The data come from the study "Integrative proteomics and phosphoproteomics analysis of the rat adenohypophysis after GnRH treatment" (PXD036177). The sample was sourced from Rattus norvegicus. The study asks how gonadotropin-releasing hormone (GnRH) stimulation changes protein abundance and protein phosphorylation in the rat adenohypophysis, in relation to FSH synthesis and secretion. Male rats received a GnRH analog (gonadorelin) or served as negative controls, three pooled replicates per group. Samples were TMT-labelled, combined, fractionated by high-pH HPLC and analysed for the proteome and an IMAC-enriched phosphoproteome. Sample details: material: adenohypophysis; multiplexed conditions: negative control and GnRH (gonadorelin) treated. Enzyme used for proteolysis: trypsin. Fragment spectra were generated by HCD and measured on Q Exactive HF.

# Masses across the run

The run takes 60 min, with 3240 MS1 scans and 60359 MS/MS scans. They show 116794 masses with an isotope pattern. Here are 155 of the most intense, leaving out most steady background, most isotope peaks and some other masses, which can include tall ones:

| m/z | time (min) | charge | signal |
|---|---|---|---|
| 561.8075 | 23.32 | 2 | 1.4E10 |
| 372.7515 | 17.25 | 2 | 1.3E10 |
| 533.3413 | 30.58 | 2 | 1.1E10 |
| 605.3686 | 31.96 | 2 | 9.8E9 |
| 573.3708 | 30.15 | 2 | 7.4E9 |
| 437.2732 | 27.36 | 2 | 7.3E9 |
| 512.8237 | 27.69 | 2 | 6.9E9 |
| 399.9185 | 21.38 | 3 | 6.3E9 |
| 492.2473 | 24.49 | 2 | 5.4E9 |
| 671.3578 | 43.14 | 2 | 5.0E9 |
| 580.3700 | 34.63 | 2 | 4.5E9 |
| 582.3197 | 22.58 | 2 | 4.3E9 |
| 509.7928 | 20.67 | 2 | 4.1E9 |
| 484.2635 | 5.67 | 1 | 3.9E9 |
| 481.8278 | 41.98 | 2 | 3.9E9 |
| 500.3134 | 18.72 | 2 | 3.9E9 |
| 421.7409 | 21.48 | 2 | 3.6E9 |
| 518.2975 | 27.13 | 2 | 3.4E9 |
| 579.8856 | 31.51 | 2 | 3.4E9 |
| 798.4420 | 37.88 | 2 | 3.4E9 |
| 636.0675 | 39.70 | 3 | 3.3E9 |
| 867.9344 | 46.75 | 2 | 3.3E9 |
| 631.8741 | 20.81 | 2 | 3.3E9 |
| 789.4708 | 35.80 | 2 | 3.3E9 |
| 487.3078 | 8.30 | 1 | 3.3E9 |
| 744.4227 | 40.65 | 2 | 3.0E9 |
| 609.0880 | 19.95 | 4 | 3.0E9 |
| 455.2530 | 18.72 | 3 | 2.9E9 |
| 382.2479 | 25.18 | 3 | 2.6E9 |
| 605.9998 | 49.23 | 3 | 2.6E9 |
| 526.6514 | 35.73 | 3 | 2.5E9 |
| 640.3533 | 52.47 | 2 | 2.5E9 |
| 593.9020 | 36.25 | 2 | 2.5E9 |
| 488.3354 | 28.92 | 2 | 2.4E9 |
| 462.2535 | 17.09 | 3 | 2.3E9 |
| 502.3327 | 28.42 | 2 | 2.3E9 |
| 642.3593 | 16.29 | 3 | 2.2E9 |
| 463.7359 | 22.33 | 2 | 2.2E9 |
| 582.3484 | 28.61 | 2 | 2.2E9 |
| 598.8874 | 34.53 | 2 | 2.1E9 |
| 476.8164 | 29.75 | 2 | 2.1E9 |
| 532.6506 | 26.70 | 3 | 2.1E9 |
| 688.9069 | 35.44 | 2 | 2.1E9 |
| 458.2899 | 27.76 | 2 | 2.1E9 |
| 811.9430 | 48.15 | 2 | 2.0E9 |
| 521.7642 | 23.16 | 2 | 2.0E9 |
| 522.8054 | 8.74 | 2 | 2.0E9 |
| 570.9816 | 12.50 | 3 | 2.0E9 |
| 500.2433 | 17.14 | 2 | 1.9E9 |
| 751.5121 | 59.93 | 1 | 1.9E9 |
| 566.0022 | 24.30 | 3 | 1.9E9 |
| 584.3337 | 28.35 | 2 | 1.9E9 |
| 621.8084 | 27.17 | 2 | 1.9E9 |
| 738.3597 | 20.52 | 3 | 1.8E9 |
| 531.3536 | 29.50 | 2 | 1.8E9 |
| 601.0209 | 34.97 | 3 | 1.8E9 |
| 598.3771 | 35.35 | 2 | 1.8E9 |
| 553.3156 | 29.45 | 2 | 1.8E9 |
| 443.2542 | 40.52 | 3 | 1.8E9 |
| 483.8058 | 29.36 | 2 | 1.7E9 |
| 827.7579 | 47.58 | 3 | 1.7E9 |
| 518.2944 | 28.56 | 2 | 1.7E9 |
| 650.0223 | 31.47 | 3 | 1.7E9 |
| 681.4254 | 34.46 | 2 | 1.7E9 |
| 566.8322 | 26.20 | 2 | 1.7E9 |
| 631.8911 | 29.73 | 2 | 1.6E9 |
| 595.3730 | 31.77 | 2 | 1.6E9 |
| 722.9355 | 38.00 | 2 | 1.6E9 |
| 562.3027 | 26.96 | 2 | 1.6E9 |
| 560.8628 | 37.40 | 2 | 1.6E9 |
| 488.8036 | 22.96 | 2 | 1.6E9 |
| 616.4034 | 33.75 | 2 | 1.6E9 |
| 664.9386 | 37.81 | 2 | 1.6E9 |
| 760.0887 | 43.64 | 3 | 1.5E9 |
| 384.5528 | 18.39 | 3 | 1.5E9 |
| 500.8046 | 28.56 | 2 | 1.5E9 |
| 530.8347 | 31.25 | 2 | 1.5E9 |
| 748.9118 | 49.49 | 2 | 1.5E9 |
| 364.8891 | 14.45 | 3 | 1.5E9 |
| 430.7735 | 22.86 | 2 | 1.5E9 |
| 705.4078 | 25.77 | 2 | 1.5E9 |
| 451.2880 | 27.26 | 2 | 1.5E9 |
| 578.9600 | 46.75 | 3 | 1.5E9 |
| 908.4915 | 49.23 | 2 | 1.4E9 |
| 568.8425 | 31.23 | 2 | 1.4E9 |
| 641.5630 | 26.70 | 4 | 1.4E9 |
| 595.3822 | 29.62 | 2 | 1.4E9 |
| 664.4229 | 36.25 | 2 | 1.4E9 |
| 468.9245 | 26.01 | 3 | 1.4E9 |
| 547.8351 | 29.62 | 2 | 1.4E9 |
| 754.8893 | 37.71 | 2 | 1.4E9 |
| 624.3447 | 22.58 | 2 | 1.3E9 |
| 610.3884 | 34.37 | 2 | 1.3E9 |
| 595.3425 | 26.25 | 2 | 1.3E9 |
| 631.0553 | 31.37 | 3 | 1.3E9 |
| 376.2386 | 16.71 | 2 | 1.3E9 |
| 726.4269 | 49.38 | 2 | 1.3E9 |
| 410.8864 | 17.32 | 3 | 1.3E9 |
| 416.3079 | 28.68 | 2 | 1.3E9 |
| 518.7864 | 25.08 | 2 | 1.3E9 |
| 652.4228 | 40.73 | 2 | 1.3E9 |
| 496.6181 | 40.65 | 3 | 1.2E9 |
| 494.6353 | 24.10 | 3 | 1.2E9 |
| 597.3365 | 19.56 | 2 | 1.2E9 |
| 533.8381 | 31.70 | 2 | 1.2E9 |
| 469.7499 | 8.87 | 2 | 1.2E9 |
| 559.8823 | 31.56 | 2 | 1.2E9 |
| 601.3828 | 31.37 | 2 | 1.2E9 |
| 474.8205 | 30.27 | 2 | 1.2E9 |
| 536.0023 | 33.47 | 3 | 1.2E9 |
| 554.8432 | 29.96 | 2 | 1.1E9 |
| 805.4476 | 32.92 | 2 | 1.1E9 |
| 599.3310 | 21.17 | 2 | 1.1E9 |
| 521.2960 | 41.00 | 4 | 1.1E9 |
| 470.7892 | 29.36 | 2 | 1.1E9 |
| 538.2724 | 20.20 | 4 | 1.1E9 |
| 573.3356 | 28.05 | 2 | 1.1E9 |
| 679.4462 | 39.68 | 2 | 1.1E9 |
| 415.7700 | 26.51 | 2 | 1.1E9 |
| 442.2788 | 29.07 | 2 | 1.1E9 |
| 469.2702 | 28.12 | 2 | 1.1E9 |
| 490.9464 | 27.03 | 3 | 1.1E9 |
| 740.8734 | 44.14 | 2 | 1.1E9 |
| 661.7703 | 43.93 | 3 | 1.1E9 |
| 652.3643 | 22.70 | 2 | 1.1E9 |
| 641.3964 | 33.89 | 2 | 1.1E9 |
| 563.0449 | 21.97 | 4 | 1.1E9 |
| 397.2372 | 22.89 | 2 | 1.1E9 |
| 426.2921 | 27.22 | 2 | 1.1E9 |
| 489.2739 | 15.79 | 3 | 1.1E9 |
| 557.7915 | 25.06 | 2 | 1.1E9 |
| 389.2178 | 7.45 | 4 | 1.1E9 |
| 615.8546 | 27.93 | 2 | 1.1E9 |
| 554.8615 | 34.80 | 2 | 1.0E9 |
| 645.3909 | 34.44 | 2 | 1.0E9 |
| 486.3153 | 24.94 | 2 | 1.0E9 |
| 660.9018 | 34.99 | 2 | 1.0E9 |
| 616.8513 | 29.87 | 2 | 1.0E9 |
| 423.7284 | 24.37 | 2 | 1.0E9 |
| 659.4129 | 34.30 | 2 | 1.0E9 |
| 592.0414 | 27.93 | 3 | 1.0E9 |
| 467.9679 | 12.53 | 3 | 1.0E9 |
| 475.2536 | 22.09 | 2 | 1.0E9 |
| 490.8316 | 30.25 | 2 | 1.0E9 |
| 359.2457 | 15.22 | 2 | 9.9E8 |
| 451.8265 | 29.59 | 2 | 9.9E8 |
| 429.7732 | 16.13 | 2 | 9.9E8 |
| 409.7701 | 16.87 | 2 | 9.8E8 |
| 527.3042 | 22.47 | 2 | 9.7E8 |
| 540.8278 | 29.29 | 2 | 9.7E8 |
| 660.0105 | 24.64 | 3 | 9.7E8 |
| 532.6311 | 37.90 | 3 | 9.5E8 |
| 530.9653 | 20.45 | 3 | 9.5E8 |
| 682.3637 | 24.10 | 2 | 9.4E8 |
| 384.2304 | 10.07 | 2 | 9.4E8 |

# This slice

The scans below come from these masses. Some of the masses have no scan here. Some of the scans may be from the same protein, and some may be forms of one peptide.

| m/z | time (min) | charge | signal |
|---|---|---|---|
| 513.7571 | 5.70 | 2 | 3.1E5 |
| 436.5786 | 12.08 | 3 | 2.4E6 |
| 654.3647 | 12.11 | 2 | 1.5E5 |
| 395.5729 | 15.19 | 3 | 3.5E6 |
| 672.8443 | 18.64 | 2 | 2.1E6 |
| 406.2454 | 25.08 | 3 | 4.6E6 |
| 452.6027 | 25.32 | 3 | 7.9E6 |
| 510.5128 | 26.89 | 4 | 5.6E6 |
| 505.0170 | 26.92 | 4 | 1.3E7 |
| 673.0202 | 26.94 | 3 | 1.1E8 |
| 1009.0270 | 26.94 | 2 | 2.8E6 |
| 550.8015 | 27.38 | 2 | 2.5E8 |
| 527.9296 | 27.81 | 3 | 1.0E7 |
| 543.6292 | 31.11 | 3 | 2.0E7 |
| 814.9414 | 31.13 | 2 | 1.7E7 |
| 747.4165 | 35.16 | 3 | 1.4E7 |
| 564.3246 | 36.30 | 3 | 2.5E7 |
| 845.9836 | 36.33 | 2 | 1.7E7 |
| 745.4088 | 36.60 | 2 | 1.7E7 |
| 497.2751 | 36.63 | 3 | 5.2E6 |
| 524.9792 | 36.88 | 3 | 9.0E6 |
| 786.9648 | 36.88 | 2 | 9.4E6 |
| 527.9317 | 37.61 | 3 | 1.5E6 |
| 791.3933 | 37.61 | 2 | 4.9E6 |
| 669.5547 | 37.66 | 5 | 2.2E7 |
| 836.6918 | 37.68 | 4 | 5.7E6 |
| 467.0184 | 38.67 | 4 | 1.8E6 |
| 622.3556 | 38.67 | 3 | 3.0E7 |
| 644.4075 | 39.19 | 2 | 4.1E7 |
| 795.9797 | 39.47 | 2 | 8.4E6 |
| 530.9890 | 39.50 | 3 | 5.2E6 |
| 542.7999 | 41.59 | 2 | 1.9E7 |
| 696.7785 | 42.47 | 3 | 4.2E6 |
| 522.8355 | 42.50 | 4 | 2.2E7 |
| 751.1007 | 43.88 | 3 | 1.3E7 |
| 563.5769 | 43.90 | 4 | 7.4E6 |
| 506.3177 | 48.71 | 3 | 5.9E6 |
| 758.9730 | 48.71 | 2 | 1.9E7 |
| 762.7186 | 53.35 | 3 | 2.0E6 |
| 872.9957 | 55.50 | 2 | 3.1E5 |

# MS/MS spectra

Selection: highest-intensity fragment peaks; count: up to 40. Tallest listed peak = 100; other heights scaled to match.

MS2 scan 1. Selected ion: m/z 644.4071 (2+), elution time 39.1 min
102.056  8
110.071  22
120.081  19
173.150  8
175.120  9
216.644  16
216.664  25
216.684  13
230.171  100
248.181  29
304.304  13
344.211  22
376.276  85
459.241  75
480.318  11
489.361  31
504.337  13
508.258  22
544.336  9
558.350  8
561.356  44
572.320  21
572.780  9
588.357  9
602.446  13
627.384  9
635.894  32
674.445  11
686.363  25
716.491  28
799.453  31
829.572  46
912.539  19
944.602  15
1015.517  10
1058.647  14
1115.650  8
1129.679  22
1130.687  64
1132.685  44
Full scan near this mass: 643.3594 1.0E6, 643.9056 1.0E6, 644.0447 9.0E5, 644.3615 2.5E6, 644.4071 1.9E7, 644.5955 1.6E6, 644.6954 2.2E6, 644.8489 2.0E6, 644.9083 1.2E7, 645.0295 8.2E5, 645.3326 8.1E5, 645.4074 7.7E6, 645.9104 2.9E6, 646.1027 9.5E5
Plausible peptides: {"[TMT6plex]-NDINLLK[TMT6plex]": 0.99}
Protein: Golgi apparatus protein 1 (Glg1, Q62638)
Interpreted peaks: cleaved tag (230.171) | b1+ (344.211) | y1+ (376.276) | b2+ (459.241) | y2+ (489.361) | a3+ (544.336) | b3+ (572.320) | y3+ (602.446) | parent-NH3++ (635.894) | b4+ (686.363) | y4+ (716.491) | b5+ (799.453) | y5+ (829.572) | b6+ (912.539) | y6+ (944.602)

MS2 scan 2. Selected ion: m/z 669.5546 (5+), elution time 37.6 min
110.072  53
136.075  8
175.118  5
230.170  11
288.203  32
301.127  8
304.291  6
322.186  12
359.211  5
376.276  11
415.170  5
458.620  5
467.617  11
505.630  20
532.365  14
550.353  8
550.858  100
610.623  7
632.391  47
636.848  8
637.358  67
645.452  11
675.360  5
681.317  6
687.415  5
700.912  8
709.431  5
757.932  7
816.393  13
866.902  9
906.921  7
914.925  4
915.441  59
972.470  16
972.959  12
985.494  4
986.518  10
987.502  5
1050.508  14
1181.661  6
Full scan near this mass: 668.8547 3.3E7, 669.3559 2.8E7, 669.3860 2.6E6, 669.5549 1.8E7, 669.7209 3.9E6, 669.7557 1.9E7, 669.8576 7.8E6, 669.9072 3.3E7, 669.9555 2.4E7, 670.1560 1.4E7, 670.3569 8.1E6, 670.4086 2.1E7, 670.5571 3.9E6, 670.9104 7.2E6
Plausible peptides: {"[TMT6plex]-K[TMT6plex]LTALDYHNPTGFNC[Carbamidomethyl]K[TMT6plex]DETEFR": 0.90}
Protein: a variant or close relative of RNA transcription, translation and transport factor protein (Rtraf, A0A8I6AA36)
Interpreted peaks: imm. H (110.072) | imm. Y (136.075) | y1+ (175.118) | cleaved tag (230.170) | int. YH (301.127) | y2+ (322.186) | int. YHN (415.170) | b8+++ (467.617) | b9+++ (505.630) | b6++ (550.858) | y13+++ (610.623) | b7++ (632.391) | y5+ (681.317) | b8++ (700.912) | b9++ (757.932) | y11++ (816.393) | y12++ (866.902) | y13-NH3++ (906.921) | y13++ (915.441) | y14++ (972.470)

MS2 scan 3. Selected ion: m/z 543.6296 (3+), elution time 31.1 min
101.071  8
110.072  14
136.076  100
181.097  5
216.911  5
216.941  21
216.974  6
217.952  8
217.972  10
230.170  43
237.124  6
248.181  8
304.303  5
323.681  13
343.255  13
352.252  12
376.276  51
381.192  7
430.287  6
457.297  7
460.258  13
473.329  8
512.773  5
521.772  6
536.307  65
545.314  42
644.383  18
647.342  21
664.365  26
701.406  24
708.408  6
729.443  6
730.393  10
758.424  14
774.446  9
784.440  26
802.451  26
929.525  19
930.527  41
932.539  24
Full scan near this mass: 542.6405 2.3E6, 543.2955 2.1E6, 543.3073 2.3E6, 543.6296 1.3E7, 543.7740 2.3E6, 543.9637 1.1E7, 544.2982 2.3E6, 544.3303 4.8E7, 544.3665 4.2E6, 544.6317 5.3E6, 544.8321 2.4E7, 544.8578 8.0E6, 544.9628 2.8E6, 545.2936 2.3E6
Plausible peptides: {"[TMT6plex]-LSDVGTYQC[Carbamidomethyl]K[TMT6plex]": 0.99}
Protein: Coxsackie virus and adenovirus receptor-like 1 (Cxadrl1, G3V9H2)
Interpreted peaks: imm. Q (101.071) | imm. Y (136.076) | cleaved tag (230.170) | b1+ (343.255) | y1+ (376.276) | b2+ (430.287) | y2+ (536.307) | b3+ (545.314) | b4+ (644.383) | y3-NH3+ (647.342) | y3+ (664.365) | b5+ (701.406) | b6-H2O+ (784.440) | b6+ (802.451)

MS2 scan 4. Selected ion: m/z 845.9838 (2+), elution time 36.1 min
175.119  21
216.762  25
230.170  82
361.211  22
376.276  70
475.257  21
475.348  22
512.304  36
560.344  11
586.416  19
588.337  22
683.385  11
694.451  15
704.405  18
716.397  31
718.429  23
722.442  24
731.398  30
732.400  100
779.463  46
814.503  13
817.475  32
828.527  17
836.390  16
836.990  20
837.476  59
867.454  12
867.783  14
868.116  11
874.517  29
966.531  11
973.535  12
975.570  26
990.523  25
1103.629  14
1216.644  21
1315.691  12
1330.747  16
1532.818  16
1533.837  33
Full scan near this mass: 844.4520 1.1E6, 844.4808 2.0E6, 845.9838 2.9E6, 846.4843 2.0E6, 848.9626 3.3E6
Plausible peptides: {"[TMT6plex]-MNLQTGVNEVK[TMT6plex]": 0.99}
Protein: Nucleotide exchange factor SIL1 (Sil1, Q6P6S4)
Interpreted peaks: cleaved tag (230.170) | b1+ (361.211) | y1+ (376.276) | b2+ (475.257) | y2+ (475.348) | a3+ (560.344) | b3+ (588.337) | b4+ (716.397) | y4+ (718.429) | parent-NH3++ (837.476) | y6+ (874.517) | b7+ (973.535) | y7+ (975.570) | y8+ (1103.629) | b10+ (1315.691) | y10+ (1330.747)

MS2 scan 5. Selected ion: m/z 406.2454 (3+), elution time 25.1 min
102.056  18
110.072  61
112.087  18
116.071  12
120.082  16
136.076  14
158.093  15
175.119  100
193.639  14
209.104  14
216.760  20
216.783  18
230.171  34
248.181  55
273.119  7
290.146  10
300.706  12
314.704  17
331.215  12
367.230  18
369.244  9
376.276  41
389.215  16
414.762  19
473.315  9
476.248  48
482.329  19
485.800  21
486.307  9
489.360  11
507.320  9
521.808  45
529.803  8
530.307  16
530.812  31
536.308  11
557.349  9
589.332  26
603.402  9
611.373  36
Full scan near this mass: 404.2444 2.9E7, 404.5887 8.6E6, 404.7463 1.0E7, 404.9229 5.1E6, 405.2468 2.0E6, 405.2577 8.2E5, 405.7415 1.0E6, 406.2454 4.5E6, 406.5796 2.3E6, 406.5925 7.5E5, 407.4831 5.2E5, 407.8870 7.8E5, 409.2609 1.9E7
Plausible peptides: {"[TMT6plex]-RLELSVDR": 0.99}
Protein: RUN domain containing 1 (Rundc1, F1LVT5)
Interpreted peaks: imm. E (102.056) | imm. R-NH3 (112.087) | y1-NH3+ (158.093) | y1+ (175.119) | b1++ (193.639) | cleaved tag (230.171) | y2-NH3+ (273.119) | y2+ (290.146) | b3++ (314.704) | y3+ (389.215) | b5++ (414.762) | y4+ (476.248) | b2-NH3+ (482.329) | b7++ (521.808) | y5+ (589.332) | b3-NH3+ (611.373)

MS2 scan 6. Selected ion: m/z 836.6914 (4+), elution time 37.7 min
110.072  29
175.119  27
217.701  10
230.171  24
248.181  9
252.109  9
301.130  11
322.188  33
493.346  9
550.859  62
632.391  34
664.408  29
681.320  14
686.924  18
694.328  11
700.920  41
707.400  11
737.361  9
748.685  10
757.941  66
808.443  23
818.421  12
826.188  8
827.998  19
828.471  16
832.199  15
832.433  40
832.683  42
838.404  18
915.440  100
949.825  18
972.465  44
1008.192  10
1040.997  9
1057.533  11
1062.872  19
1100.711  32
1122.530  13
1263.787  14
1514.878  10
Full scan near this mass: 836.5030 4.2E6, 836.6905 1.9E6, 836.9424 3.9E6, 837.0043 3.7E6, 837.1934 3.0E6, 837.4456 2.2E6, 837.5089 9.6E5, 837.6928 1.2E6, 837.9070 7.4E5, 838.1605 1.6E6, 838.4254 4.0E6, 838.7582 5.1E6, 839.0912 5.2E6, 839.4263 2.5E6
Same neutral mass as scan 2, in a different charge state and at about the same time. The peaks in common include that scan's b7++, b8++, b9++, y1+, y2+, y5+, y13++ and y14++.
Plausible peptides: {"[TMT6plex]-K[TMT6plex]LTALDYHNPTGFNC[Carbamidomethyl]K[TMT6plex]DETEFR": 0.90}
Protein: a variant or close relative of RNA transcription, translation and transport factor protein (Rtraf, A0A8I6AA36)
Interpreted peaks: imm. H (110.072) | y1+ (175.119) | cleaved tag (230.171) | int. HN (252.109) | int. YH (301.130) | y2+ (322.188) | b5++ (493.346) | b6++ (550.859) | b7++ (632.391) | y5+ (681.320) | y15+++ (694.328) | b8++ (700.920) | y16+++ (748.685) | b9++ (757.941) | parent-NH3++++ (832.433) | parent-NH3++++ iso1 (832.683) | y13++ (915.440) | y14++ (972.465) | b20+++ (1008.192) | y15++ (1040.997) | b6+ (1100.711) | y16++ (1122.530) | b9+ (1514.878)

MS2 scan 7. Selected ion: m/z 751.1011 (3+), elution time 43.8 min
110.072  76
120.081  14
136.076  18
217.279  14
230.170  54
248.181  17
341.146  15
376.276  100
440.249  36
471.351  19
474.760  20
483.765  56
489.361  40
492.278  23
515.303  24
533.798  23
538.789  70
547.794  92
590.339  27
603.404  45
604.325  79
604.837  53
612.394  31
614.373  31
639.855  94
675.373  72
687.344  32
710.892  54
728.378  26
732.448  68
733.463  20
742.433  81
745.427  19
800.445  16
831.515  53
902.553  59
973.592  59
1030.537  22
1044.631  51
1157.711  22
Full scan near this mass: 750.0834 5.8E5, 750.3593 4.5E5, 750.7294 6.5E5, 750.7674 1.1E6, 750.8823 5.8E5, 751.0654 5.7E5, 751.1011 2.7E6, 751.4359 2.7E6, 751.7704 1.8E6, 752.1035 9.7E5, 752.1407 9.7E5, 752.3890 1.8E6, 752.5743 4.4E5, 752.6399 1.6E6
Plausible peptides: {"[TMT6plex]-DAVVQHSQLAAAVENLK[TMT6plex]": 0.99}
Protein: Exocyst complex component 3 (Exoc3, Q62825)
Interpreted peaks: imm. H (110.072) | cleaved tag (230.170) | y1+ (376.276) | b6++ (440.249) | y2-H2O+ (471.351) | b7-H2O++ (474.760) | b7++ (483.765) | y2+ (489.361) | b3+ (515.303) | b8-H2O++ (538.789) | b8++ (547.794) | y3+ (603.404) | b4+ (614.373) | b10++ (639.855) | b11++ (675.373) | b12++ (710.892) | y4+ (732.448) | b5+ (742.433) | parent-NH3+++ (745.427) | y5+ (831.515) | y6+ (902.553) | y7+ (973.592) | y8+ (1044.631) | y9+ (1157.711)

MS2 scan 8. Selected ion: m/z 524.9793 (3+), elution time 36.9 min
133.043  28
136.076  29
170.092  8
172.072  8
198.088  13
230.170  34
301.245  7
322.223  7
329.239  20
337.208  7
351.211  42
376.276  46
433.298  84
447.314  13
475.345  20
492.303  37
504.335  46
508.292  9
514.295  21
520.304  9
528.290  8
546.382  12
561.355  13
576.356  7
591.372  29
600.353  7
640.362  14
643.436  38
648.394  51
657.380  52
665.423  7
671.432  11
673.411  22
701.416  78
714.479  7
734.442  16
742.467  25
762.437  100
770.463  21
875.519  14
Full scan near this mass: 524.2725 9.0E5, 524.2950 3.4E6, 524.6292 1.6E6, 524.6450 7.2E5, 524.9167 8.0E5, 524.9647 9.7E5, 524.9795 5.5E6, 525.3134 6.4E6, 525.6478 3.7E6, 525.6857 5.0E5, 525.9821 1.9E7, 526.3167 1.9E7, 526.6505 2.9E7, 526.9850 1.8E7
Plausible peptides: {"[TMT6plex]-QELGIC[Carbamidomethyl]PAVK[TMT6plex]": 0.99}
Protein: Multifunctional protein CAD (Cad, A0A8I5ZMM2)
Interpreted peaks: imm. C(cam) (133.043) | cleaved tag (230.170) | y4++ (322.223) | y1+ (376.276) | y2+ (475.345) | y3+ (546.382) | b3+ (600.353) | y4+ (643.436) | b4+ (657.380) | a5+ (742.467) | b5+ (770.463)

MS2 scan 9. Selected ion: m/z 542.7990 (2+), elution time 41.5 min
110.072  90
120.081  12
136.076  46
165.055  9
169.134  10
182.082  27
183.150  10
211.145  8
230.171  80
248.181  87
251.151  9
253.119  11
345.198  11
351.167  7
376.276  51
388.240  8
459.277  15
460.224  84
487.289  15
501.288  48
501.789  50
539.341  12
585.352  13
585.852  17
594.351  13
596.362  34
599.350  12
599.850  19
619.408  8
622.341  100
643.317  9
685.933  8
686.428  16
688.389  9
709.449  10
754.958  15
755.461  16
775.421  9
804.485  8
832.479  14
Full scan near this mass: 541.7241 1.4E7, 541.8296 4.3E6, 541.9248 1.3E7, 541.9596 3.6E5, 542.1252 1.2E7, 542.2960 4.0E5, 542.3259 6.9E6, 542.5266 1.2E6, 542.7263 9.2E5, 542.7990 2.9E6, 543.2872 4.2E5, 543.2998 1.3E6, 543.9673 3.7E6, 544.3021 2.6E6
Plausible peptides: {"[TMT6plex]-ATGYPLAY": 0.95}
Protein: Multifunctional protein CAD (Cad, A0A8I5ZMM2)
Interpreted peaks: imm. Y (136.076) | y1+ (182.082) | cleaved tag (230.171) | y2+ (253.119) | b3+ (459.277) | a4+ (594.351) | b4+ (622.341) | a6+ (804.485) | b6+ (832.479)

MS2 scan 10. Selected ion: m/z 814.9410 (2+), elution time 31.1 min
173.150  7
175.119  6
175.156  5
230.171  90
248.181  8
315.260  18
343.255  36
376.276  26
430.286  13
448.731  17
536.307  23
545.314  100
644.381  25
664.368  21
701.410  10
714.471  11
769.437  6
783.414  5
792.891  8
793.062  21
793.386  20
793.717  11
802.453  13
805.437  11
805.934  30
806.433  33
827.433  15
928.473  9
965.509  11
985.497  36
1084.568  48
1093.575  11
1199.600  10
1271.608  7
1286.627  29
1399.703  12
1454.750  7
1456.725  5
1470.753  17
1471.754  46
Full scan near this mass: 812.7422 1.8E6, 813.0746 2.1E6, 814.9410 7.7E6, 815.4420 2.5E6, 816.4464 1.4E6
Same neutral mass as scan 3, in a different charge state and at about the same time. The peaks in common include that scan's b2+, b3+, b4+, b5+, b6+, y1+, y2+ and y3+.
Plausible peptides: {"[TMT6plex]-LSDVGTYQC[Carbamidomethyl]K[TMT6plex]": 0.99}
Protein: Coxsackie virus and adenovirus receptor-like 1 (Cxadrl1, G3V9H2)
Interpreted peaks: cleaved tag (230.171) | a1+ (315.260) | b1+ (343.255) | y1+ (376.276) | b2+ (430.286) | y2+ (536.307) | b3+ (545.314) | b4+ (644.381) | y3+ (664.368) | b5+ (701.410) | b6+ (802.453) | parent-H2O++ (805.934) | parent-NH3++ (806.433) | y4+ (827.433) | y5+ (928.473) | b7+ (965.509) | y6+ (985.497) | y7+ (1084.568) | b8+ (1093.575) | y8+ (1199.600) | y9+ (1286.627)

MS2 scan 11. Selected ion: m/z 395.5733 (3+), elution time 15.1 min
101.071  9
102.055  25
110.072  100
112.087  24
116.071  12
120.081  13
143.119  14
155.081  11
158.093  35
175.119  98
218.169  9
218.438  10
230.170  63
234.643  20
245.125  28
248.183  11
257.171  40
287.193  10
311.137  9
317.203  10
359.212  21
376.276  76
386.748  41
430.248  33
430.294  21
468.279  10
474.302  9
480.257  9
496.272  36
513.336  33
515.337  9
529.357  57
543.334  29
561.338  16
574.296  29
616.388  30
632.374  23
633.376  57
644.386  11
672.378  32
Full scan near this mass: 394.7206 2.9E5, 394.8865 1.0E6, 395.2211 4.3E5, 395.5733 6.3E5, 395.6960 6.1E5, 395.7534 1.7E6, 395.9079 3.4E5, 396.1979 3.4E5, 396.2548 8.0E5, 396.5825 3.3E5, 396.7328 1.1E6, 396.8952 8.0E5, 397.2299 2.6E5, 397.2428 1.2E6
Plausible peptides: {"[TMT6plex]-SLMRRHR": 0.90}
Protein: Leucine-rich repeat transmembrane neuronal protein 3 (Lrrtm3, D3ZAL8)
Interpreted peaks: imm. H (110.072) | imm. R-NH3 (112.087) | y1-NH3+ (158.093) | y1+ (175.119) | cleaved tag (230.170) | y3++ (234.643) | b1+ (317.203) | b4++ (359.212) | b2+ (430.294) | y3+ (468.279) | b3+ (561.338)

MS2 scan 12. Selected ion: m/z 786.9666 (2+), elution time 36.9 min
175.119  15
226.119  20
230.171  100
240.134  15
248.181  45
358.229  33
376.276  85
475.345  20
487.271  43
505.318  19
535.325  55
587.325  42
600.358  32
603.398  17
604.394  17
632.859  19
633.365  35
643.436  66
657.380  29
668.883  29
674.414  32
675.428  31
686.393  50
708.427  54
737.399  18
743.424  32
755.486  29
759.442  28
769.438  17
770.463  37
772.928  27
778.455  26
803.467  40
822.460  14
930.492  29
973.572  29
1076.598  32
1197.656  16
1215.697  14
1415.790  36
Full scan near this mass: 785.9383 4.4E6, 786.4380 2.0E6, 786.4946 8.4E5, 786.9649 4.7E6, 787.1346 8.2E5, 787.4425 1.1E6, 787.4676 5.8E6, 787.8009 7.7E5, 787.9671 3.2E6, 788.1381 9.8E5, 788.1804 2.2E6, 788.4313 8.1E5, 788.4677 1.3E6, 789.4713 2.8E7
The same neutral mass as scan 8, in a different charge state and at about the same time. Shared peaks include that scan's b3+, b4+, b5+, y1+, y2+ and y4+.
Plausible peptides: {"[TMT6plex]-QELGIC[Carbamidomethyl]PAVK[TMT6plex]": 0.99}
Protein: Multifunctional protein CAD (Cad, A0A8I5ZMM2)
Interpreted peaks: cleaved tag (230.171) | b1+ (358.229) | y1+ (376.276) | y2+ (475.345) | b2+ (487.271) | y8-NH3++ (535.325) | b3+ (600.358) | y4+ (643.436) | b4+ (657.380) | b5+ (770.463) | parent-NH3++ (778.455) | y5+ (803.467) | b6+ (930.492) | y7+ (973.572) | b9+ (1197.656) | y9+ (1215.697)

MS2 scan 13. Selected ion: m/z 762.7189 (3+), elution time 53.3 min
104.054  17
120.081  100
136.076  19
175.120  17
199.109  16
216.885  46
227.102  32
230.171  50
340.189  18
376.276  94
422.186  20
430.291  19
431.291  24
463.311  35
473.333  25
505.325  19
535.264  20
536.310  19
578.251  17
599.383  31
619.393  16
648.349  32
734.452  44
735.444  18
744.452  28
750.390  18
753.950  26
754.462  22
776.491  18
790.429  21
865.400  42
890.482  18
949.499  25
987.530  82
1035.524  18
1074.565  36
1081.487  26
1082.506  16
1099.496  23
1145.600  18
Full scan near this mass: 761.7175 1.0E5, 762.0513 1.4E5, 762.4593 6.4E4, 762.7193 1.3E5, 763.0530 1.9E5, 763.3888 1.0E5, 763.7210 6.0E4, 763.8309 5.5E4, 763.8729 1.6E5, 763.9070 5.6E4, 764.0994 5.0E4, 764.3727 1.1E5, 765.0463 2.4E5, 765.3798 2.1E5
Plausible peptides: {"[TMT6plex]-MLM[Oxidation]EDFSLSPEIILSC[Carbamidomethyl]R": 0.50, "[TMT6plex]-M[Oxidation]LMEDFSLSPEIILSC[Carbamidomethyl]R": 0.50}
Localization is not certain.
Protein: Golgi apparatus protein 1 (Glg1, Q62638)
Interpreted peaks, assuming the first: imm. M (104.054) | imm. F (120.081) | y1+ (175.120) | cleaved tag (230.171) | int. PEI (340.189) | y3+ (422.186) | y4+ (535.264) | y5+ (648.349) | b5+ (865.400) | y7+ (890.482) | y8+ (987.530) | y9+ (1074.565) | b7-H2O+ (1081.487) | b7+ (1099.496)

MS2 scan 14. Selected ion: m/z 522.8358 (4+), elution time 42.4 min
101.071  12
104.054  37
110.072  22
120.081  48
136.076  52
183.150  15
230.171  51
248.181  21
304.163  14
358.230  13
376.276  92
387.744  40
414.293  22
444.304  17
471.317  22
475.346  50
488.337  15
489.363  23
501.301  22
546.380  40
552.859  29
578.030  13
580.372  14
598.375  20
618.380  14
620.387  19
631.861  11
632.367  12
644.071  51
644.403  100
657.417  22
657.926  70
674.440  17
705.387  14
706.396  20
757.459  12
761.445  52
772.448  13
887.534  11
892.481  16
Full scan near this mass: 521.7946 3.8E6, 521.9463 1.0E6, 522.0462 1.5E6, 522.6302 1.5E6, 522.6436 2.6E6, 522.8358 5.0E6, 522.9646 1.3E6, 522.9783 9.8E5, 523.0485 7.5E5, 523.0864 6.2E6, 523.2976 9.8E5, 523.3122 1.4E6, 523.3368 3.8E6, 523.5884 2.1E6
Plausible peptides: {"[TMT6plex]-QLFRPIEELK[TMT6plex]K[TMT6plex]": 0.98}
Protein: Nucleotide exchange factor SIL1 (Sil1, Q6P6S4)
Interpreted peaks: imm. Q (101.071) | imm. F (120.081) | cleaved tag (230.171) | b1+ (358.230) | y1+ (376.276) | b4++ (387.744) | b2+ (471.317) | y4++ (488.337) | y5++ (552.859) | b3+ (618.380) | y7++ (657.926) | b4-NH3+ (757.459)

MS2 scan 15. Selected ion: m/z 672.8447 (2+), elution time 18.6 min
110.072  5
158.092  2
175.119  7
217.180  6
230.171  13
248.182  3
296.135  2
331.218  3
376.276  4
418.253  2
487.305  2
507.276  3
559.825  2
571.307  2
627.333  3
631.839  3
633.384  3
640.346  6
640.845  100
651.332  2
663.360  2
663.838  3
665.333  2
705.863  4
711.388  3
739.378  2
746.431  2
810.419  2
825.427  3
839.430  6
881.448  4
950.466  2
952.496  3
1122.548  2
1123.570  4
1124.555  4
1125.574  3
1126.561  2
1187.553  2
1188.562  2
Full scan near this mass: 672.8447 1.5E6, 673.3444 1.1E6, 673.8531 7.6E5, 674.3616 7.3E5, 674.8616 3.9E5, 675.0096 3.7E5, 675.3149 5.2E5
Plausible peptides: {"[TMT6plex]-TSSSFAAAM[Oxidation]AR": 0.90}
Protein: Multifunctional protein CAD (Cad, A0A8I5ZMM2)
Interpreted peaks: y1-NH3+ (158.092) | y1+ (175.119) | cleaved tag (230.171) | b1+ (331.218) | b2+ (418.253) | parent-CH4SO++ (640.845) | parent-H2O++ (663.838) | a5+ (711.388) | b5+ (739.378) | b6+ (810.419) | b7+ (881.448) | y10-CH4SO+ (950.466) | b8+ (952.496)

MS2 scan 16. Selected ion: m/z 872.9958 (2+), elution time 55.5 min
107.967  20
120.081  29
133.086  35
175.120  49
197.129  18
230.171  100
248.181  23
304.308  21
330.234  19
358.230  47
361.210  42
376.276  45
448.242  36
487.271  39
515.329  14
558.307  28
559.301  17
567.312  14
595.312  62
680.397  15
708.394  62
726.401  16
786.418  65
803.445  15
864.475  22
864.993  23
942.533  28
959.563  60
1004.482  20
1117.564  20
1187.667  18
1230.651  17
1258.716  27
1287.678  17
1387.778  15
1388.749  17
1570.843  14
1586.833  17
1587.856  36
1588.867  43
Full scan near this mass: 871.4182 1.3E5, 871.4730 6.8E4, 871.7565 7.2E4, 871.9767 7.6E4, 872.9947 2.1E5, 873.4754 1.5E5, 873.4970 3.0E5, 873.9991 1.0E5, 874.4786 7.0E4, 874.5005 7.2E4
Plausible peptides: {"[TMT6plex]-QEAIDW[Dioxidation]LLGLAVR": 0.90}
Protein: RNA transcription, translation and transport factor protein (Rtraf, A0A8I6AA36)
Interpreted peaks: y1+ (175.120) | cleaved tag (230.171) | a1+ (330.234) | b1+ (358.230) | b2+ (487.271) | y5+ (515.329) | b3+ (558.307) | b5+ (786.418) | parent-NH3++ (864.475) | y8-NH3+ (942.533) | y8+ (959.563) | b6+ (1004.482) | b7+ (1117.564) | y10+ (1187.667) | b8+ (1230.651) | y11+ (1258.716) | b9+ (1287.678) | b12+ (1570.843)

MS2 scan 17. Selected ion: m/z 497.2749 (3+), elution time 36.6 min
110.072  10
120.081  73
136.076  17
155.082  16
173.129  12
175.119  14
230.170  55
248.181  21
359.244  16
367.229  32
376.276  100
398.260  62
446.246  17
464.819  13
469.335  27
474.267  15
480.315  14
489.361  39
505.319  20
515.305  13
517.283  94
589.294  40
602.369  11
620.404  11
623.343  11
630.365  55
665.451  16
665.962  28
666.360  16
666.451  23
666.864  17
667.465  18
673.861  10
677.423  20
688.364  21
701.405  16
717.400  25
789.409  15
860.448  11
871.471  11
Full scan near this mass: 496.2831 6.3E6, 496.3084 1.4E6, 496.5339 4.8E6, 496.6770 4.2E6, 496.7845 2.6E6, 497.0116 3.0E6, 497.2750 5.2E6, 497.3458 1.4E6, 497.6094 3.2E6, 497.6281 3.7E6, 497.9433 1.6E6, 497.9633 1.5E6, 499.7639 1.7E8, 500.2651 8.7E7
Plausible peptides: {"[TMT6plex]-SEAIATVDDAIR": 0.99}
Protein: Epidermal growth factor receptor kinase substrate 8-like protein 2 (Eps8l2_predicted, A6HXU8)
Interpreted peaks: y1+ (175.119) | cleaved tag (230.170) | y3+ (359.244) | b2+ (446.246) | y4+ (474.267) | b3+ (517.283) | y5+ (589.294) | a4+ (602.369) | b4+ (630.365) | y6+ (688.364) | b5+ (701.405) | y7+ (789.409) | y8+ (860.448)

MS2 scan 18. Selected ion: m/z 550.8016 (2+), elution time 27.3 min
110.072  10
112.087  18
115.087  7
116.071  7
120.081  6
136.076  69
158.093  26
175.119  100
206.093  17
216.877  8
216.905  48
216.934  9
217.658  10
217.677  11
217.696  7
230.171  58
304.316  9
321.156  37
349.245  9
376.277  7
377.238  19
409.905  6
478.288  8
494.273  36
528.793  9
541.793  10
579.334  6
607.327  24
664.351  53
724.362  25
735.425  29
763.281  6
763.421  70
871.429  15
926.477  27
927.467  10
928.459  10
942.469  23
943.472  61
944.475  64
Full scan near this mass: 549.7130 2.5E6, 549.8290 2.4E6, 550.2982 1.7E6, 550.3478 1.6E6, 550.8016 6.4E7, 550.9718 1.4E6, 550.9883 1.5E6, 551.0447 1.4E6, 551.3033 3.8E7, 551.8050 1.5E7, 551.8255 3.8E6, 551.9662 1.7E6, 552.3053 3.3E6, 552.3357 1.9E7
Plausible peptides: {"[TMT6plex]-FTEGVYR": 0.98}
Protein: Transthyretin (Ttr, P02767)
Interpreted peaks: imm. R-NH3 (112.087) | imm. F (120.081) | imm. Y (136.076) | y1-NH3+ (158.093) | y1+ (175.119) | cleaved tag (230.171) | y2-NH3+ (321.156) | a1+ (349.245) | b1+ (377.238) | b2+ (478.288) | y4+ (494.273) | parent-H2O++ (541.793) | a3+ (579.334) | b3+ (607.327) | b4+ (664.351) | y6+ (724.362) | a5+ (735.425) | b5+ (763.421) | b6+ (926.477)

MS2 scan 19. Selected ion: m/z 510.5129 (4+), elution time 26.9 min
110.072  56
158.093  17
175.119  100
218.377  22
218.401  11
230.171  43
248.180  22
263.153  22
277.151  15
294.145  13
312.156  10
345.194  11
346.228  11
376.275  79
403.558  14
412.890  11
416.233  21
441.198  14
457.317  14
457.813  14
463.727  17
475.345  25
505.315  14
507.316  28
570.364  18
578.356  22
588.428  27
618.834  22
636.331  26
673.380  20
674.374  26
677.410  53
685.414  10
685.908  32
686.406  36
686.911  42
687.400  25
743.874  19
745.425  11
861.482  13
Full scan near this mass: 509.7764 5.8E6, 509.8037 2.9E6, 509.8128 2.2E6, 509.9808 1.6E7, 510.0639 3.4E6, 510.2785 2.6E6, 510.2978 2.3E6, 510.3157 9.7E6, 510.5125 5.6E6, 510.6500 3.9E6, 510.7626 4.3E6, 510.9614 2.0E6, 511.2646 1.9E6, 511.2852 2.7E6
Plausible peptides: {"[TMT6plex]-DAHSQGEVVSC[Carbamidomethyl]LEK[TMT6plex] plus a sodium ion in place of a proton (+21.982 Da), site not determined": 0.40}
Protein: Golgi apparatus protein 1 (Glg1, Q62638), if the peptide is right
Interpreted peaks: imm. H (110.072) | cleaved tag (230.171) | b3++ (277.151) | b1+ (345.194) | y1+ (376.275) | b2+ (416.233) | y2+ (505.315) | y9++ (636.331) | y11++ (743.874)

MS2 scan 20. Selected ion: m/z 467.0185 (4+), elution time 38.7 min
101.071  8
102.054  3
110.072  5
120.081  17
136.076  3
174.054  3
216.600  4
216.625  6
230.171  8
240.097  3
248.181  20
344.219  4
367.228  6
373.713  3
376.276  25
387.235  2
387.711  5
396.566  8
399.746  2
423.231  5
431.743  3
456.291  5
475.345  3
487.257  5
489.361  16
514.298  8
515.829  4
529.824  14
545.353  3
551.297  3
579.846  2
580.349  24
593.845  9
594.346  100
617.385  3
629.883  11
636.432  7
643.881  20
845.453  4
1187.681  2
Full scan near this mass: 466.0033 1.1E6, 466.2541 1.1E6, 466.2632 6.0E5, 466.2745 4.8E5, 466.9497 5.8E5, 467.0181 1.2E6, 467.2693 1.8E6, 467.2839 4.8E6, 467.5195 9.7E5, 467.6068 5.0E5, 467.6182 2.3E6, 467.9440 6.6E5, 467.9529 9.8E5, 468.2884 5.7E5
Plausible peptides: {"[TMT6plex]-HFPYAQQQFLK[TMT6plex]": 0.99}
Protein: Nucleotide exchange factor SIL1 (Sil1, Q6P6S4)
Interpreted peaks: imm. Q (101.071) | imm. H (110.072) | imm. F (120.081) | imm. Y (136.076) | cleaved tag (230.171) | b1+ (367.228) | y1+ (376.276) | b4++ (387.711) | b5++ (423.231) | b6++ (487.257) | y2+ (489.361) | b2+ (514.298) | b7++ (551.297) | y3+ (636.432) | b5+ (845.453)

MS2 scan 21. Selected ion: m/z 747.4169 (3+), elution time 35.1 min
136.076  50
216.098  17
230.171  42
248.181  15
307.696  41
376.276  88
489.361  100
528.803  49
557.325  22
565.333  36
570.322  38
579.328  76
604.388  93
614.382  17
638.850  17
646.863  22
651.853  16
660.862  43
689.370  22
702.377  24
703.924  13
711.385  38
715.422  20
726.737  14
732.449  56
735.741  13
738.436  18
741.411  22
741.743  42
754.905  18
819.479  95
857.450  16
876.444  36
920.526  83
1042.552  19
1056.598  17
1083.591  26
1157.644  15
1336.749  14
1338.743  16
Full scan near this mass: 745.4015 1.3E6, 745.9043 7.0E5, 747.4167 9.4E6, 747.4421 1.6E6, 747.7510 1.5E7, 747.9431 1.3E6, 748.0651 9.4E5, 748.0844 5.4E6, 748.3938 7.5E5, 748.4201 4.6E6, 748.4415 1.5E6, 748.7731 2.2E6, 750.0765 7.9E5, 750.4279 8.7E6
Plausible peptides: {"[TMT6plex]-RLDINTNTYTSQDLK[TMT6plex]": 0.99}
Protein: Nucleotide exchange factor SIL1 (Sil1, Q6P6S4)
Interpreted peaks: imm. Y (136.076) | int. NT (216.098) | cleaved tag (230.171) | b3++ (307.696) | y1+ (376.276) | y2+ (489.361) | b7++ (528.803) | b8-H2O++ (570.322) | b8++ (579.328) | y3+ (604.388) | b3+ (614.382) | b9-H2O++ (651.853) | b9++ (660.862) | b10-H2O++ (702.377) | b10++ (711.385) | y4-NH3+ (715.422) | y4+ (732.449) | parent-H2O+++ (741.411) | parent-NH3+++ (741.743) | b11++ (754.905) | y5+ (819.479) | b13++ (876.444) | y6+ (920.526) | b7+ (1056.598) | y7+ (1083.591) | b8+ (1157.644)

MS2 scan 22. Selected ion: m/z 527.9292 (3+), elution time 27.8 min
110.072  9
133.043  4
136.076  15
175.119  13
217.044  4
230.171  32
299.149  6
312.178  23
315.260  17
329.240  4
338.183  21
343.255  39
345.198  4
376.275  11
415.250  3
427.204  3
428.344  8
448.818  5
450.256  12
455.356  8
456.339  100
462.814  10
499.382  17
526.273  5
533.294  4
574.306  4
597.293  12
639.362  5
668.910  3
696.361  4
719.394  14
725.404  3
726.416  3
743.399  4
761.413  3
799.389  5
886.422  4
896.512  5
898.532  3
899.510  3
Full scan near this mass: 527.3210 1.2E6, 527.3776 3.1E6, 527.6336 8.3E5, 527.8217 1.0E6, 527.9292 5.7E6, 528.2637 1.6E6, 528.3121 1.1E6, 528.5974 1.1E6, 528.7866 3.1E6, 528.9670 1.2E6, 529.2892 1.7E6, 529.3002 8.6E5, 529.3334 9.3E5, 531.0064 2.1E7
Plausible peptides: {"[TMT6plex]-GYM[Oxidation]VSC[Carbamidomethyl]LVDHR": 0.99}
Protein: Golgi apparatus protein 1 (Glg1, Q62638)
Interpreted peaks: imm. H (110.072) | imm. C(cam) (133.043) | imm. Y (136.076) | y1+ (175.119) | cleaved tag (230.171) | y2+ (312.178) | y3+ (427.204) | b2+ (450.256) | y4+ (526.273) | b3-CH4SO+ (533.294) | b3+ (597.293) | y5+ (639.362) | b4+ (696.361) | b5-CH4SO+ (719.394) | y6+ (799.389) | y7+ (886.422)

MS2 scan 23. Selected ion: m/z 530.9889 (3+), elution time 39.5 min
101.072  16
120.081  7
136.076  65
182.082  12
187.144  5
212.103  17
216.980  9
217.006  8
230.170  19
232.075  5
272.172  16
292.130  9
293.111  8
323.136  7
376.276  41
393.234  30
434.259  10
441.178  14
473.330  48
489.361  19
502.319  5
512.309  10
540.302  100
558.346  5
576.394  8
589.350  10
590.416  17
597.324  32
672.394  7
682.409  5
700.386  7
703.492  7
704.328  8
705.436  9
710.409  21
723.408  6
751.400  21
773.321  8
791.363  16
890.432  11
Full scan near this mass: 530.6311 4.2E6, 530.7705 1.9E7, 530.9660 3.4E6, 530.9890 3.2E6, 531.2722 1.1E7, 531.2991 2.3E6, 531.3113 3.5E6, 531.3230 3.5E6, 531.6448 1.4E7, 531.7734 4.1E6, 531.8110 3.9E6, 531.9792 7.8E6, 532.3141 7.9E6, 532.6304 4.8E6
Plausible peptides: {"[TMT6plex]-QSINTIESLK[TMT6plex]": 0.90}
Protein: Exocyst complex component 3 (Exoc3, Q62825)
Interpreted peaks: imm. Q (101.072) | cleaved tag (230.170) | y1+ (376.276) | y2+ (489.361) | b3+ (558.346) | y3+ (576.394) | b4+ (672.394) | y4+ (705.436)

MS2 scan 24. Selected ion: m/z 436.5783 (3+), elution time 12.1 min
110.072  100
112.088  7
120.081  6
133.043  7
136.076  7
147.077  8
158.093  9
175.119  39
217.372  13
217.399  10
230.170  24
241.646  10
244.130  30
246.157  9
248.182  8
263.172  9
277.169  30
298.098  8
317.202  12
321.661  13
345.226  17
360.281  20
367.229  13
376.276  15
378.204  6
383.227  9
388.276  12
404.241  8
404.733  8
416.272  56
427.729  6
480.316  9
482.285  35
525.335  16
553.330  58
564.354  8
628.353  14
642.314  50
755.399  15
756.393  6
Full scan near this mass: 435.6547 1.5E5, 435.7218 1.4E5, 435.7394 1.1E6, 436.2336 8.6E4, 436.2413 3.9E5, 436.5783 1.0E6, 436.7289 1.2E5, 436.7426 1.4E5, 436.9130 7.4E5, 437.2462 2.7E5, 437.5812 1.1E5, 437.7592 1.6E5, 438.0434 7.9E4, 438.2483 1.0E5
Plausible peptides: {"[TMT6plex]-SVHIC[Carbamidomethyl]HVAR": 0.99}
Protein: Multifunctional protein CAD (Cad, A0A8I5ZMM2)
Interpreted peaks: imm. H (110.072) | imm. R-NH3 (112.088) | imm. C(cam) (133.043) | y1-NH3+ (158.093) | y1+ (175.119) | cleaved tag (230.170) | y4++ (241.646) | y2+ (246.157) | b3++ (277.169) | int. C[Carbamidomethyl]H (298.098) | b1+ (317.202) | y5++ (321.661) | y3+ (345.226) | y6++ (378.204) | a2+ (388.276) | b2+ (416.272) | y4+ (482.285) | a3+ (525.335) | b3+ (553.330) | y5+ (642.314) | y6+ (755.399)

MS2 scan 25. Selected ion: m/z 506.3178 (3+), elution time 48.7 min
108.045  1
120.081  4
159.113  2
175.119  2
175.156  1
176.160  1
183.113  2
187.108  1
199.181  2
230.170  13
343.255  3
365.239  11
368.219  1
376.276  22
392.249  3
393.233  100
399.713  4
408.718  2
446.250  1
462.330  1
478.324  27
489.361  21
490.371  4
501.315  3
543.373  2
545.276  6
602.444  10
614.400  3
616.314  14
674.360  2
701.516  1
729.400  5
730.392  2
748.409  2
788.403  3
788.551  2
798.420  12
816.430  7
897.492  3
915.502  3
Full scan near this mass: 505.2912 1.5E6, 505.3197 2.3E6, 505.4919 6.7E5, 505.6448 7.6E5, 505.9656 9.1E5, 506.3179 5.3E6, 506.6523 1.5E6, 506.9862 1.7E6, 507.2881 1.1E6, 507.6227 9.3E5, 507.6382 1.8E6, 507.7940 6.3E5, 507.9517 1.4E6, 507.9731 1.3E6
Plausible peptides: {"[TMT6plex]-AEDAISVLLK[TMT6plex]": 0.99}
Protein: Hook microtubule-tethering protein 3 (Hook3, A0A8I6AQA0)
Interpreted peaks: int. SV-CO (159.113) | int. SV (187.108) | cleaved tag (230.170) | y1+ (376.276) | y7-NH3++ (478.324) | y2+ (489.361) | b3+ (545.276) | y3+ (602.444) | b4+ (616.314) | y4+ (701.516) | b5+ (729.400) | y5+ (788.551) | b6-H2O+ (798.420) | b6+ (816.430) | b7-H2O+ (897.492) | b7+ (915.502)

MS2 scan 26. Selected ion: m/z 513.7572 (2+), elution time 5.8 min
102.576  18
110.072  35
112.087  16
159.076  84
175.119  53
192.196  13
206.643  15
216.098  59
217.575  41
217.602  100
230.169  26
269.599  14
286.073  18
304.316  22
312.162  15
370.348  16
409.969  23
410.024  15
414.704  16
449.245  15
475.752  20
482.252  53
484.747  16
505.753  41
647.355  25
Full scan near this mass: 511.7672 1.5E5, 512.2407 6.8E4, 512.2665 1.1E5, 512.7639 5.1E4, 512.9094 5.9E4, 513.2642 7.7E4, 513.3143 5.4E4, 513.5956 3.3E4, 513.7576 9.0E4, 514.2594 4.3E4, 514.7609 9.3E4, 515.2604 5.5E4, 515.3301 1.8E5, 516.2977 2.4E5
Plausible peptides: unknown

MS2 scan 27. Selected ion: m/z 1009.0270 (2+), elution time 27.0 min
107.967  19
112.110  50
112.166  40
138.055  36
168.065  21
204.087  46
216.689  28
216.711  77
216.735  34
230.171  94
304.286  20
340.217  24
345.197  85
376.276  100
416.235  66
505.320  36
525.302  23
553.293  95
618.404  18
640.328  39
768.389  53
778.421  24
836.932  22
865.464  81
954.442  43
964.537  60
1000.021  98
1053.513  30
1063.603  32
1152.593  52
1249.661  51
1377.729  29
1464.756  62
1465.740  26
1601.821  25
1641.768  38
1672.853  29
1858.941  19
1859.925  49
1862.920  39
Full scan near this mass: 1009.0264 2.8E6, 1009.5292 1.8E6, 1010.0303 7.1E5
Plausible peptides: {"[TMT6plex]-DAHSQGEVVSC[Carbamidomethyl]LEK[TMT6plex]": 0.99}
Protein: Golgi apparatus protein 1 (Glg1, Q62638)
Interpreted peaks: cleaved tag (230.171) | b1+ (345.197) | y1+ (376.276) | b2+ (416.235) | y2+ (505.320) | a3+ (525.302) | b3+ (553.293) | y3+ (618.404) | b4+ (640.328) | b5+ (768.389) | y4+ (778.421) | y13++ (836.932) | y5+ (865.464) | b7+ (954.442) | y6+ (964.537) | parent-H2O++ (1000.021) | b8+ (1053.513) | y7+ (1063.603) | b9+ (1152.593) | y9+ (1249.661) | y10+ (1377.729) | y11+ (1464.756) | y12+ (1601.821) | b13+ (1641.768) | y13+ (1672.853)

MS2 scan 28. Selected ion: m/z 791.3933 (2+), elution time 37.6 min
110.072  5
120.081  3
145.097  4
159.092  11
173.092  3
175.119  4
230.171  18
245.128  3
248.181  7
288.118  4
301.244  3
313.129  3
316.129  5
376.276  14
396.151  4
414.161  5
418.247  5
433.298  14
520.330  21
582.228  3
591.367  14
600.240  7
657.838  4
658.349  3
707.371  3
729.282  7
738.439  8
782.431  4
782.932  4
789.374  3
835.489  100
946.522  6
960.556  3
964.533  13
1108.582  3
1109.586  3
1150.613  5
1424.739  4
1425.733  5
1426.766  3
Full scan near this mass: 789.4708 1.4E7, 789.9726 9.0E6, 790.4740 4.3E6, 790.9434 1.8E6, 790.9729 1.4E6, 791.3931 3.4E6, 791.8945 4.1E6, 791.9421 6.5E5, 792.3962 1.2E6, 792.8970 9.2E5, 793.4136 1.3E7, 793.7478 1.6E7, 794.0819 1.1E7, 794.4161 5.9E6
Plausible peptides: {"TADGSWEPFASGK[TMT6plex]": 0.99}
Protein: Transthyretin (Ttr, P02767)
Interpreted peaks: imm. F (120.081) | a2+ (145.097) | imm. W (159.092) | b2+ (173.092) | cleaved tag (230.171) | int. PF (245.128) | b3+ (288.118) | int. WE (316.129) | y1+ (376.276) | b5-H2O+ (414.161) | y6++ (418.247) | y2+ (433.298) | y3+ (520.330) | y4+ (591.367) | b6-H2O+ (600.240) | b7-H2O+ (729.282) | y5+ (738.439) | y6+ (835.489) | y7-H2O+ (946.522) | y7+ (964.533) | y8+ (1150.613)

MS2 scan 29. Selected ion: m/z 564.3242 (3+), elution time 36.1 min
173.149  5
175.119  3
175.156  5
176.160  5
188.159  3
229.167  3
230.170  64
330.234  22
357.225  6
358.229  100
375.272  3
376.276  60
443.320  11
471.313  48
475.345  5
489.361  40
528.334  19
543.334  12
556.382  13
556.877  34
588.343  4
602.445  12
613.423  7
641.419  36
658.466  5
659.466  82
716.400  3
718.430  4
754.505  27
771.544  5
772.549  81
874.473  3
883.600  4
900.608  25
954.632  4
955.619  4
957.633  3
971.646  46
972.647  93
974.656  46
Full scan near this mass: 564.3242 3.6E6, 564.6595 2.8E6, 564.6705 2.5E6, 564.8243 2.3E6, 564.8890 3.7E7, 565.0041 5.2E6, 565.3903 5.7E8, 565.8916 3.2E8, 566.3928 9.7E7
The same neutral mass as scan 4, at another charge and at about the same time. Shared peaks include that scan's b3+, b4+, y1+, y2+ and y4+.
Plausible peptides: {"[TMT6plex]-MNLQTGVNEVK[TMT6plex]": 0.90}
Protein: Nucleotide exchange factor SIL1 (Sil1, Q6P6S4)
Interpreted peaks: cleaved tag (230.170) | y1+ (376.276) | y2+ (475.345) | b3+ (588.343) | b4+ (716.400) | y4+ (718.430) | b6+ (874.473)

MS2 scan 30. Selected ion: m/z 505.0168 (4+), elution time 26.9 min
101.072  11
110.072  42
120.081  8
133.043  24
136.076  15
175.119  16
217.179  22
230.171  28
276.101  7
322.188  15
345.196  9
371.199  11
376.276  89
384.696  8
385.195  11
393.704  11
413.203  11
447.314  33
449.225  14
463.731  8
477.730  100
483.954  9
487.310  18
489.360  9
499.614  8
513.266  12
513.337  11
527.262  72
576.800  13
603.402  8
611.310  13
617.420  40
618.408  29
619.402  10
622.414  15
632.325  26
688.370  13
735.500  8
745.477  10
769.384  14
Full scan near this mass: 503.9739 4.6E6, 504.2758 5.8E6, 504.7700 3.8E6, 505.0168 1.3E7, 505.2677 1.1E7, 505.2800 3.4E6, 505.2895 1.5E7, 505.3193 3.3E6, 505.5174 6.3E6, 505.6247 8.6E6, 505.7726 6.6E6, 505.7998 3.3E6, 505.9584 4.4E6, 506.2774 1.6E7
Same neutral mass as scan 27, at another charge and at about the same time. The peaks in common include scan 27's b1+, y1+ and y3+.
Plausible peptides: {"[TMT6plex]-DAHSQGEVVSC[Carbamidomethyl]LEK[TMT6plex]": 0.99}
Protein: Golgi apparatus protein 1 (Glg1, Q62638)
Interpreted peaks: imm. Q (101.072) | imm. H (110.072) | imm. C(cam) (133.043) | cleaved tag (230.171) | b1+ (345.196) | y1+ (376.276) | b5++ (384.696) | b6++ (413.203) | b7++ (477.730) | y2-H2O+ (487.310) | b8++ (527.262) | b9++ (576.800) | b10-H2O++ (611.310) | y3+ (618.408)

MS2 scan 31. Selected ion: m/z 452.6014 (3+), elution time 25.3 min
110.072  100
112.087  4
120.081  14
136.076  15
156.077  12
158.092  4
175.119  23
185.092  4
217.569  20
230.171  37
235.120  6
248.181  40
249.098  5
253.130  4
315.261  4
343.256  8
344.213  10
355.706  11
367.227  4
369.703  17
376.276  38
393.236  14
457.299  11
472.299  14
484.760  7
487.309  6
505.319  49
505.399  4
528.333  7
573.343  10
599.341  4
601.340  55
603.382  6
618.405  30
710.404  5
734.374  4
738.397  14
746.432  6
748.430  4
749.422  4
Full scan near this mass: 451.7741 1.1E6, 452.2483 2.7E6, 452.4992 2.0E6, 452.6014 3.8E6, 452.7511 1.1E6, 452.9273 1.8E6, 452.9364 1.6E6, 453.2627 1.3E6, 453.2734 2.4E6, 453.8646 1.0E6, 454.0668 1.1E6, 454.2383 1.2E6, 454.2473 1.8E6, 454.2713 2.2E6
Plausible peptides: {"[TMT6plex]-LEEHLEK[TMT6plex]": 0.90}
Protein: Hook microtubule-tethering protein 3 (Hook3, A0A8I6AQA0)
Interpreted peaks: imm. H (110.072) | cleaved tag (230.171) | a1+ (315.261) | b1+ (343.256) | b4++ (369.703) | y1+ (376.276) | b2+ (472.299) | y2-H2O+ (487.309) | y2+ (505.319) | a3+ (573.343) | b3+ (601.340) | y3+ (618.405) | a4+ (710.404) | b4+ (738.397)

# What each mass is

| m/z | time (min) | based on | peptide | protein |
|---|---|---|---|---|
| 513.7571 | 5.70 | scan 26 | unknown | - |
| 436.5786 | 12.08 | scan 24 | [TMT6plex]-SVHIC[Carbamidomethyl]HVAR | Cad |
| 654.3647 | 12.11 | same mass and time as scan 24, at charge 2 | [TMT6plex]-SVHIC[Carbamidomethyl]HVAR | Cad |
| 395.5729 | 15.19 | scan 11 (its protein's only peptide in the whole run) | [TMT6plex]-SLMRRHR | Lrrtm3 (rests on one peptide) |
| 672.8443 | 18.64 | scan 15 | [TMT6plex]-TSSSFAAAM[Oxidation]AR | Cad |
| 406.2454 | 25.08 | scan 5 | [TMT6plex]-RLELSVDR | Rundc1 |
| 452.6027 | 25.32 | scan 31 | [TMT6plex]-LEEHLEK[TMT6plex] | Hook3 |
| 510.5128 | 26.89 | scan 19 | [TMT6plex]-DAHSQGEVVSC[Carbamidomethyl]LEK[TMT6plex] + a sodium ion in place of a proton (+21.982 Da) (site open) (only a guess) | Glg1, if the peptide is right |
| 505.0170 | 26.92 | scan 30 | [TMT6plex]-DAHSQGEVVSC[Carbamidomethyl]LEK[TMT6plex] | Glg1 |
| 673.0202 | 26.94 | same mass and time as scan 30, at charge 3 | [TMT6plex]-DAHSQGEVVSC[Carbamidomethyl]LEK[TMT6plex] | Glg1 |
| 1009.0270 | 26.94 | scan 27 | [TMT6plex]-DAHSQGEVVSC[Carbamidomethyl]LEK[TMT6plex] | Glg1 |
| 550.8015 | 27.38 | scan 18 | [TMT6plex]-FTEGVYR | Ttr |
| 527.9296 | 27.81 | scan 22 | [TMT6plex]-GYM[Oxidation]VSC[Carbamidomethyl]LVDHR | Glg1 |
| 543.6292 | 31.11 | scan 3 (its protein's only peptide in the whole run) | [TMT6plex]-LSDVGTYQC[Carbamidomethyl]K[TMT6plex] | Cxadrl1 (rests on one peptide) |
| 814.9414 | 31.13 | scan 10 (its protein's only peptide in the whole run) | [TMT6plex]-LSDVGTYQC[Carbamidomethyl]K[TMT6plex] | Cxadrl1 (rests on one peptide) |
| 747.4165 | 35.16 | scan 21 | [TMT6plex]-RLDINTNTYTSQDLK[TMT6plex] | Sil1 |
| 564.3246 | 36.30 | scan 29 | [TMT6plex]-MNLQTGVNEVK[TMT6plex] | Sil1 |
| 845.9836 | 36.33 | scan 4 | [TMT6plex]-MNLQTGVNEVK[TMT6plex] | Sil1 |
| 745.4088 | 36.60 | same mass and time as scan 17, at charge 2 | [TMT6plex]-SEAIATVDDAIR | Epidermal growth factor receptor kinase substrate 8-like protein 2 (A6HXU8) |
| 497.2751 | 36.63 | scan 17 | [TMT6plex]-SEAIATVDDAIR | Epidermal growth factor receptor kinase substrate 8-like protein 2 (A6HXU8) |
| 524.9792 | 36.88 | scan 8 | [TMT6plex]-QELGIC[Carbamidomethyl]PAVK[TMT6plex] | Cad |
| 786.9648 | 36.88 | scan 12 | [TMT6plex]-QELGIC[Carbamidomethyl]PAVK[TMT6plex] | Cad |
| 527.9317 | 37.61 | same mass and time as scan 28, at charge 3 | TADGSWEPFASGK[TMT6plex] | Ttr |
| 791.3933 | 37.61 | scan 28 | TADGSWEPFASGK[TMT6plex] | Ttr |
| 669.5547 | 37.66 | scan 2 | [TMT6plex]-K[TMT6plex]LTALDYHNPTGFNC[Carbamidomethyl]K[TMT6plex]DETEFR | a variant or close relative of Rtraf |
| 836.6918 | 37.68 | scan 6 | [TMT6plex]-K[TMT6plex]LTALDYHNPTGFNC[Carbamidomethyl]K[TMT6plex]DETEFR | a variant or close relative of Rtraf |
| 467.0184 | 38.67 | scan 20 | [TMT6plex]-HFPYAQQQFLK[TMT6plex] | Sil1 |
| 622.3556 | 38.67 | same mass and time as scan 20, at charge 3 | [TMT6plex]-HFPYAQQQFLK[TMT6plex] | Sil1 |
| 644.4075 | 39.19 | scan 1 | [TMT6plex]-NDINLLK[TMT6plex] | Glg1 |
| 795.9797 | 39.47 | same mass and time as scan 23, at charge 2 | [TMT6plex]-QSINTIESLK[TMT6plex] | Exoc3 |
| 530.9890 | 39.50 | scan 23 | [TMT6plex]-QSINTIESLK[TMT6plex] | Exoc3 |
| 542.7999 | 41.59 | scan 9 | [TMT6plex]-ATGYPLAY | Cad |
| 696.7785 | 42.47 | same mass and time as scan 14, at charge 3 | [TMT6plex]-QLFRPIEELK[TMT6plex]K[TMT6plex] | Sil1 |
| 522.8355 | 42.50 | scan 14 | [TMT6plex]-QLFRPIEELK[TMT6plex]K[TMT6plex] | Sil1 |
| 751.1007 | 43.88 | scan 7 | [TMT6plex]-DAVVQHSQLAAAVENLK[TMT6plex] | Exoc3 |
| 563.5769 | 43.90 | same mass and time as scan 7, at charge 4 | [TMT6plex]-DAVVQHSQLAAAVENLK[TMT6plex] | Exoc3 |
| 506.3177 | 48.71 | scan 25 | [TMT6plex]-AEDAISVLLK[TMT6plex] | Hook3 |
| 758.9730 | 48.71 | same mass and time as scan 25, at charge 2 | [TMT6plex]-AEDAISVLLK[TMT6plex] | Hook3 |
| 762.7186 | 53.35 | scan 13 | [TMT6plex]-MLM[Oxidation]EDFSLSPEIILSC[Carbamidomethyl]R (site uncertain) | Glg1 |
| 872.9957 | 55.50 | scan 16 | [TMT6plex]-QEAIDW[Dioxidation]LLGLAVR | Rtraf |

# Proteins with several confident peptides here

- Scans 1, 13, 22, 27 and 30: 4 peptides of Golgi apparatus protein 1 (Glg1, Q62638). These scans cover residues 190-200, 235-241, 251-264 and 421-437 of its 1171 residues. Scan 19 may belong here too.
- Scans 2, 6 and 16: 2 peptides of RNA transcription, translation and transport factor protein (Rtraf, A0A8I6AA36) or of its close relatives.
- Scans 4, 14, 20, 21 and 29: 4 peptides of Nucleotide exchange factor SIL1 (Sil1, Q6P6S4). These scans cover residues 93-103, 122-136, 163-173 and 303-313 of its 465 residues.
- Scans 7 and 23: 2 peptides of Exocyst complex component 3 (Exoc3, Q62825). These scans cover residues 98-107 and 111-127 of its 755 residues.
- Scans 8, 9, 12, 15 and 24: 4 peptides of Multifunctional protein CAD (Cad, A0A8I5ZMM2). These scans cover residues 776-783, 971-980, 1688-1696 and 2072-2082 of its 2321 residues.
- Scans 18 and 28: 2 peptides of Transthyretin (Ttr, P02767). These scans cover residues 56-68 and 84-90 of its 147 residues.
- Scans 25 and 31: 2 peptides of Hook microtubule-tethering protein 3 (Hook3, A0A8I6AQA0). These scans cover residues 538-547 and 550-556 of its 720 residues.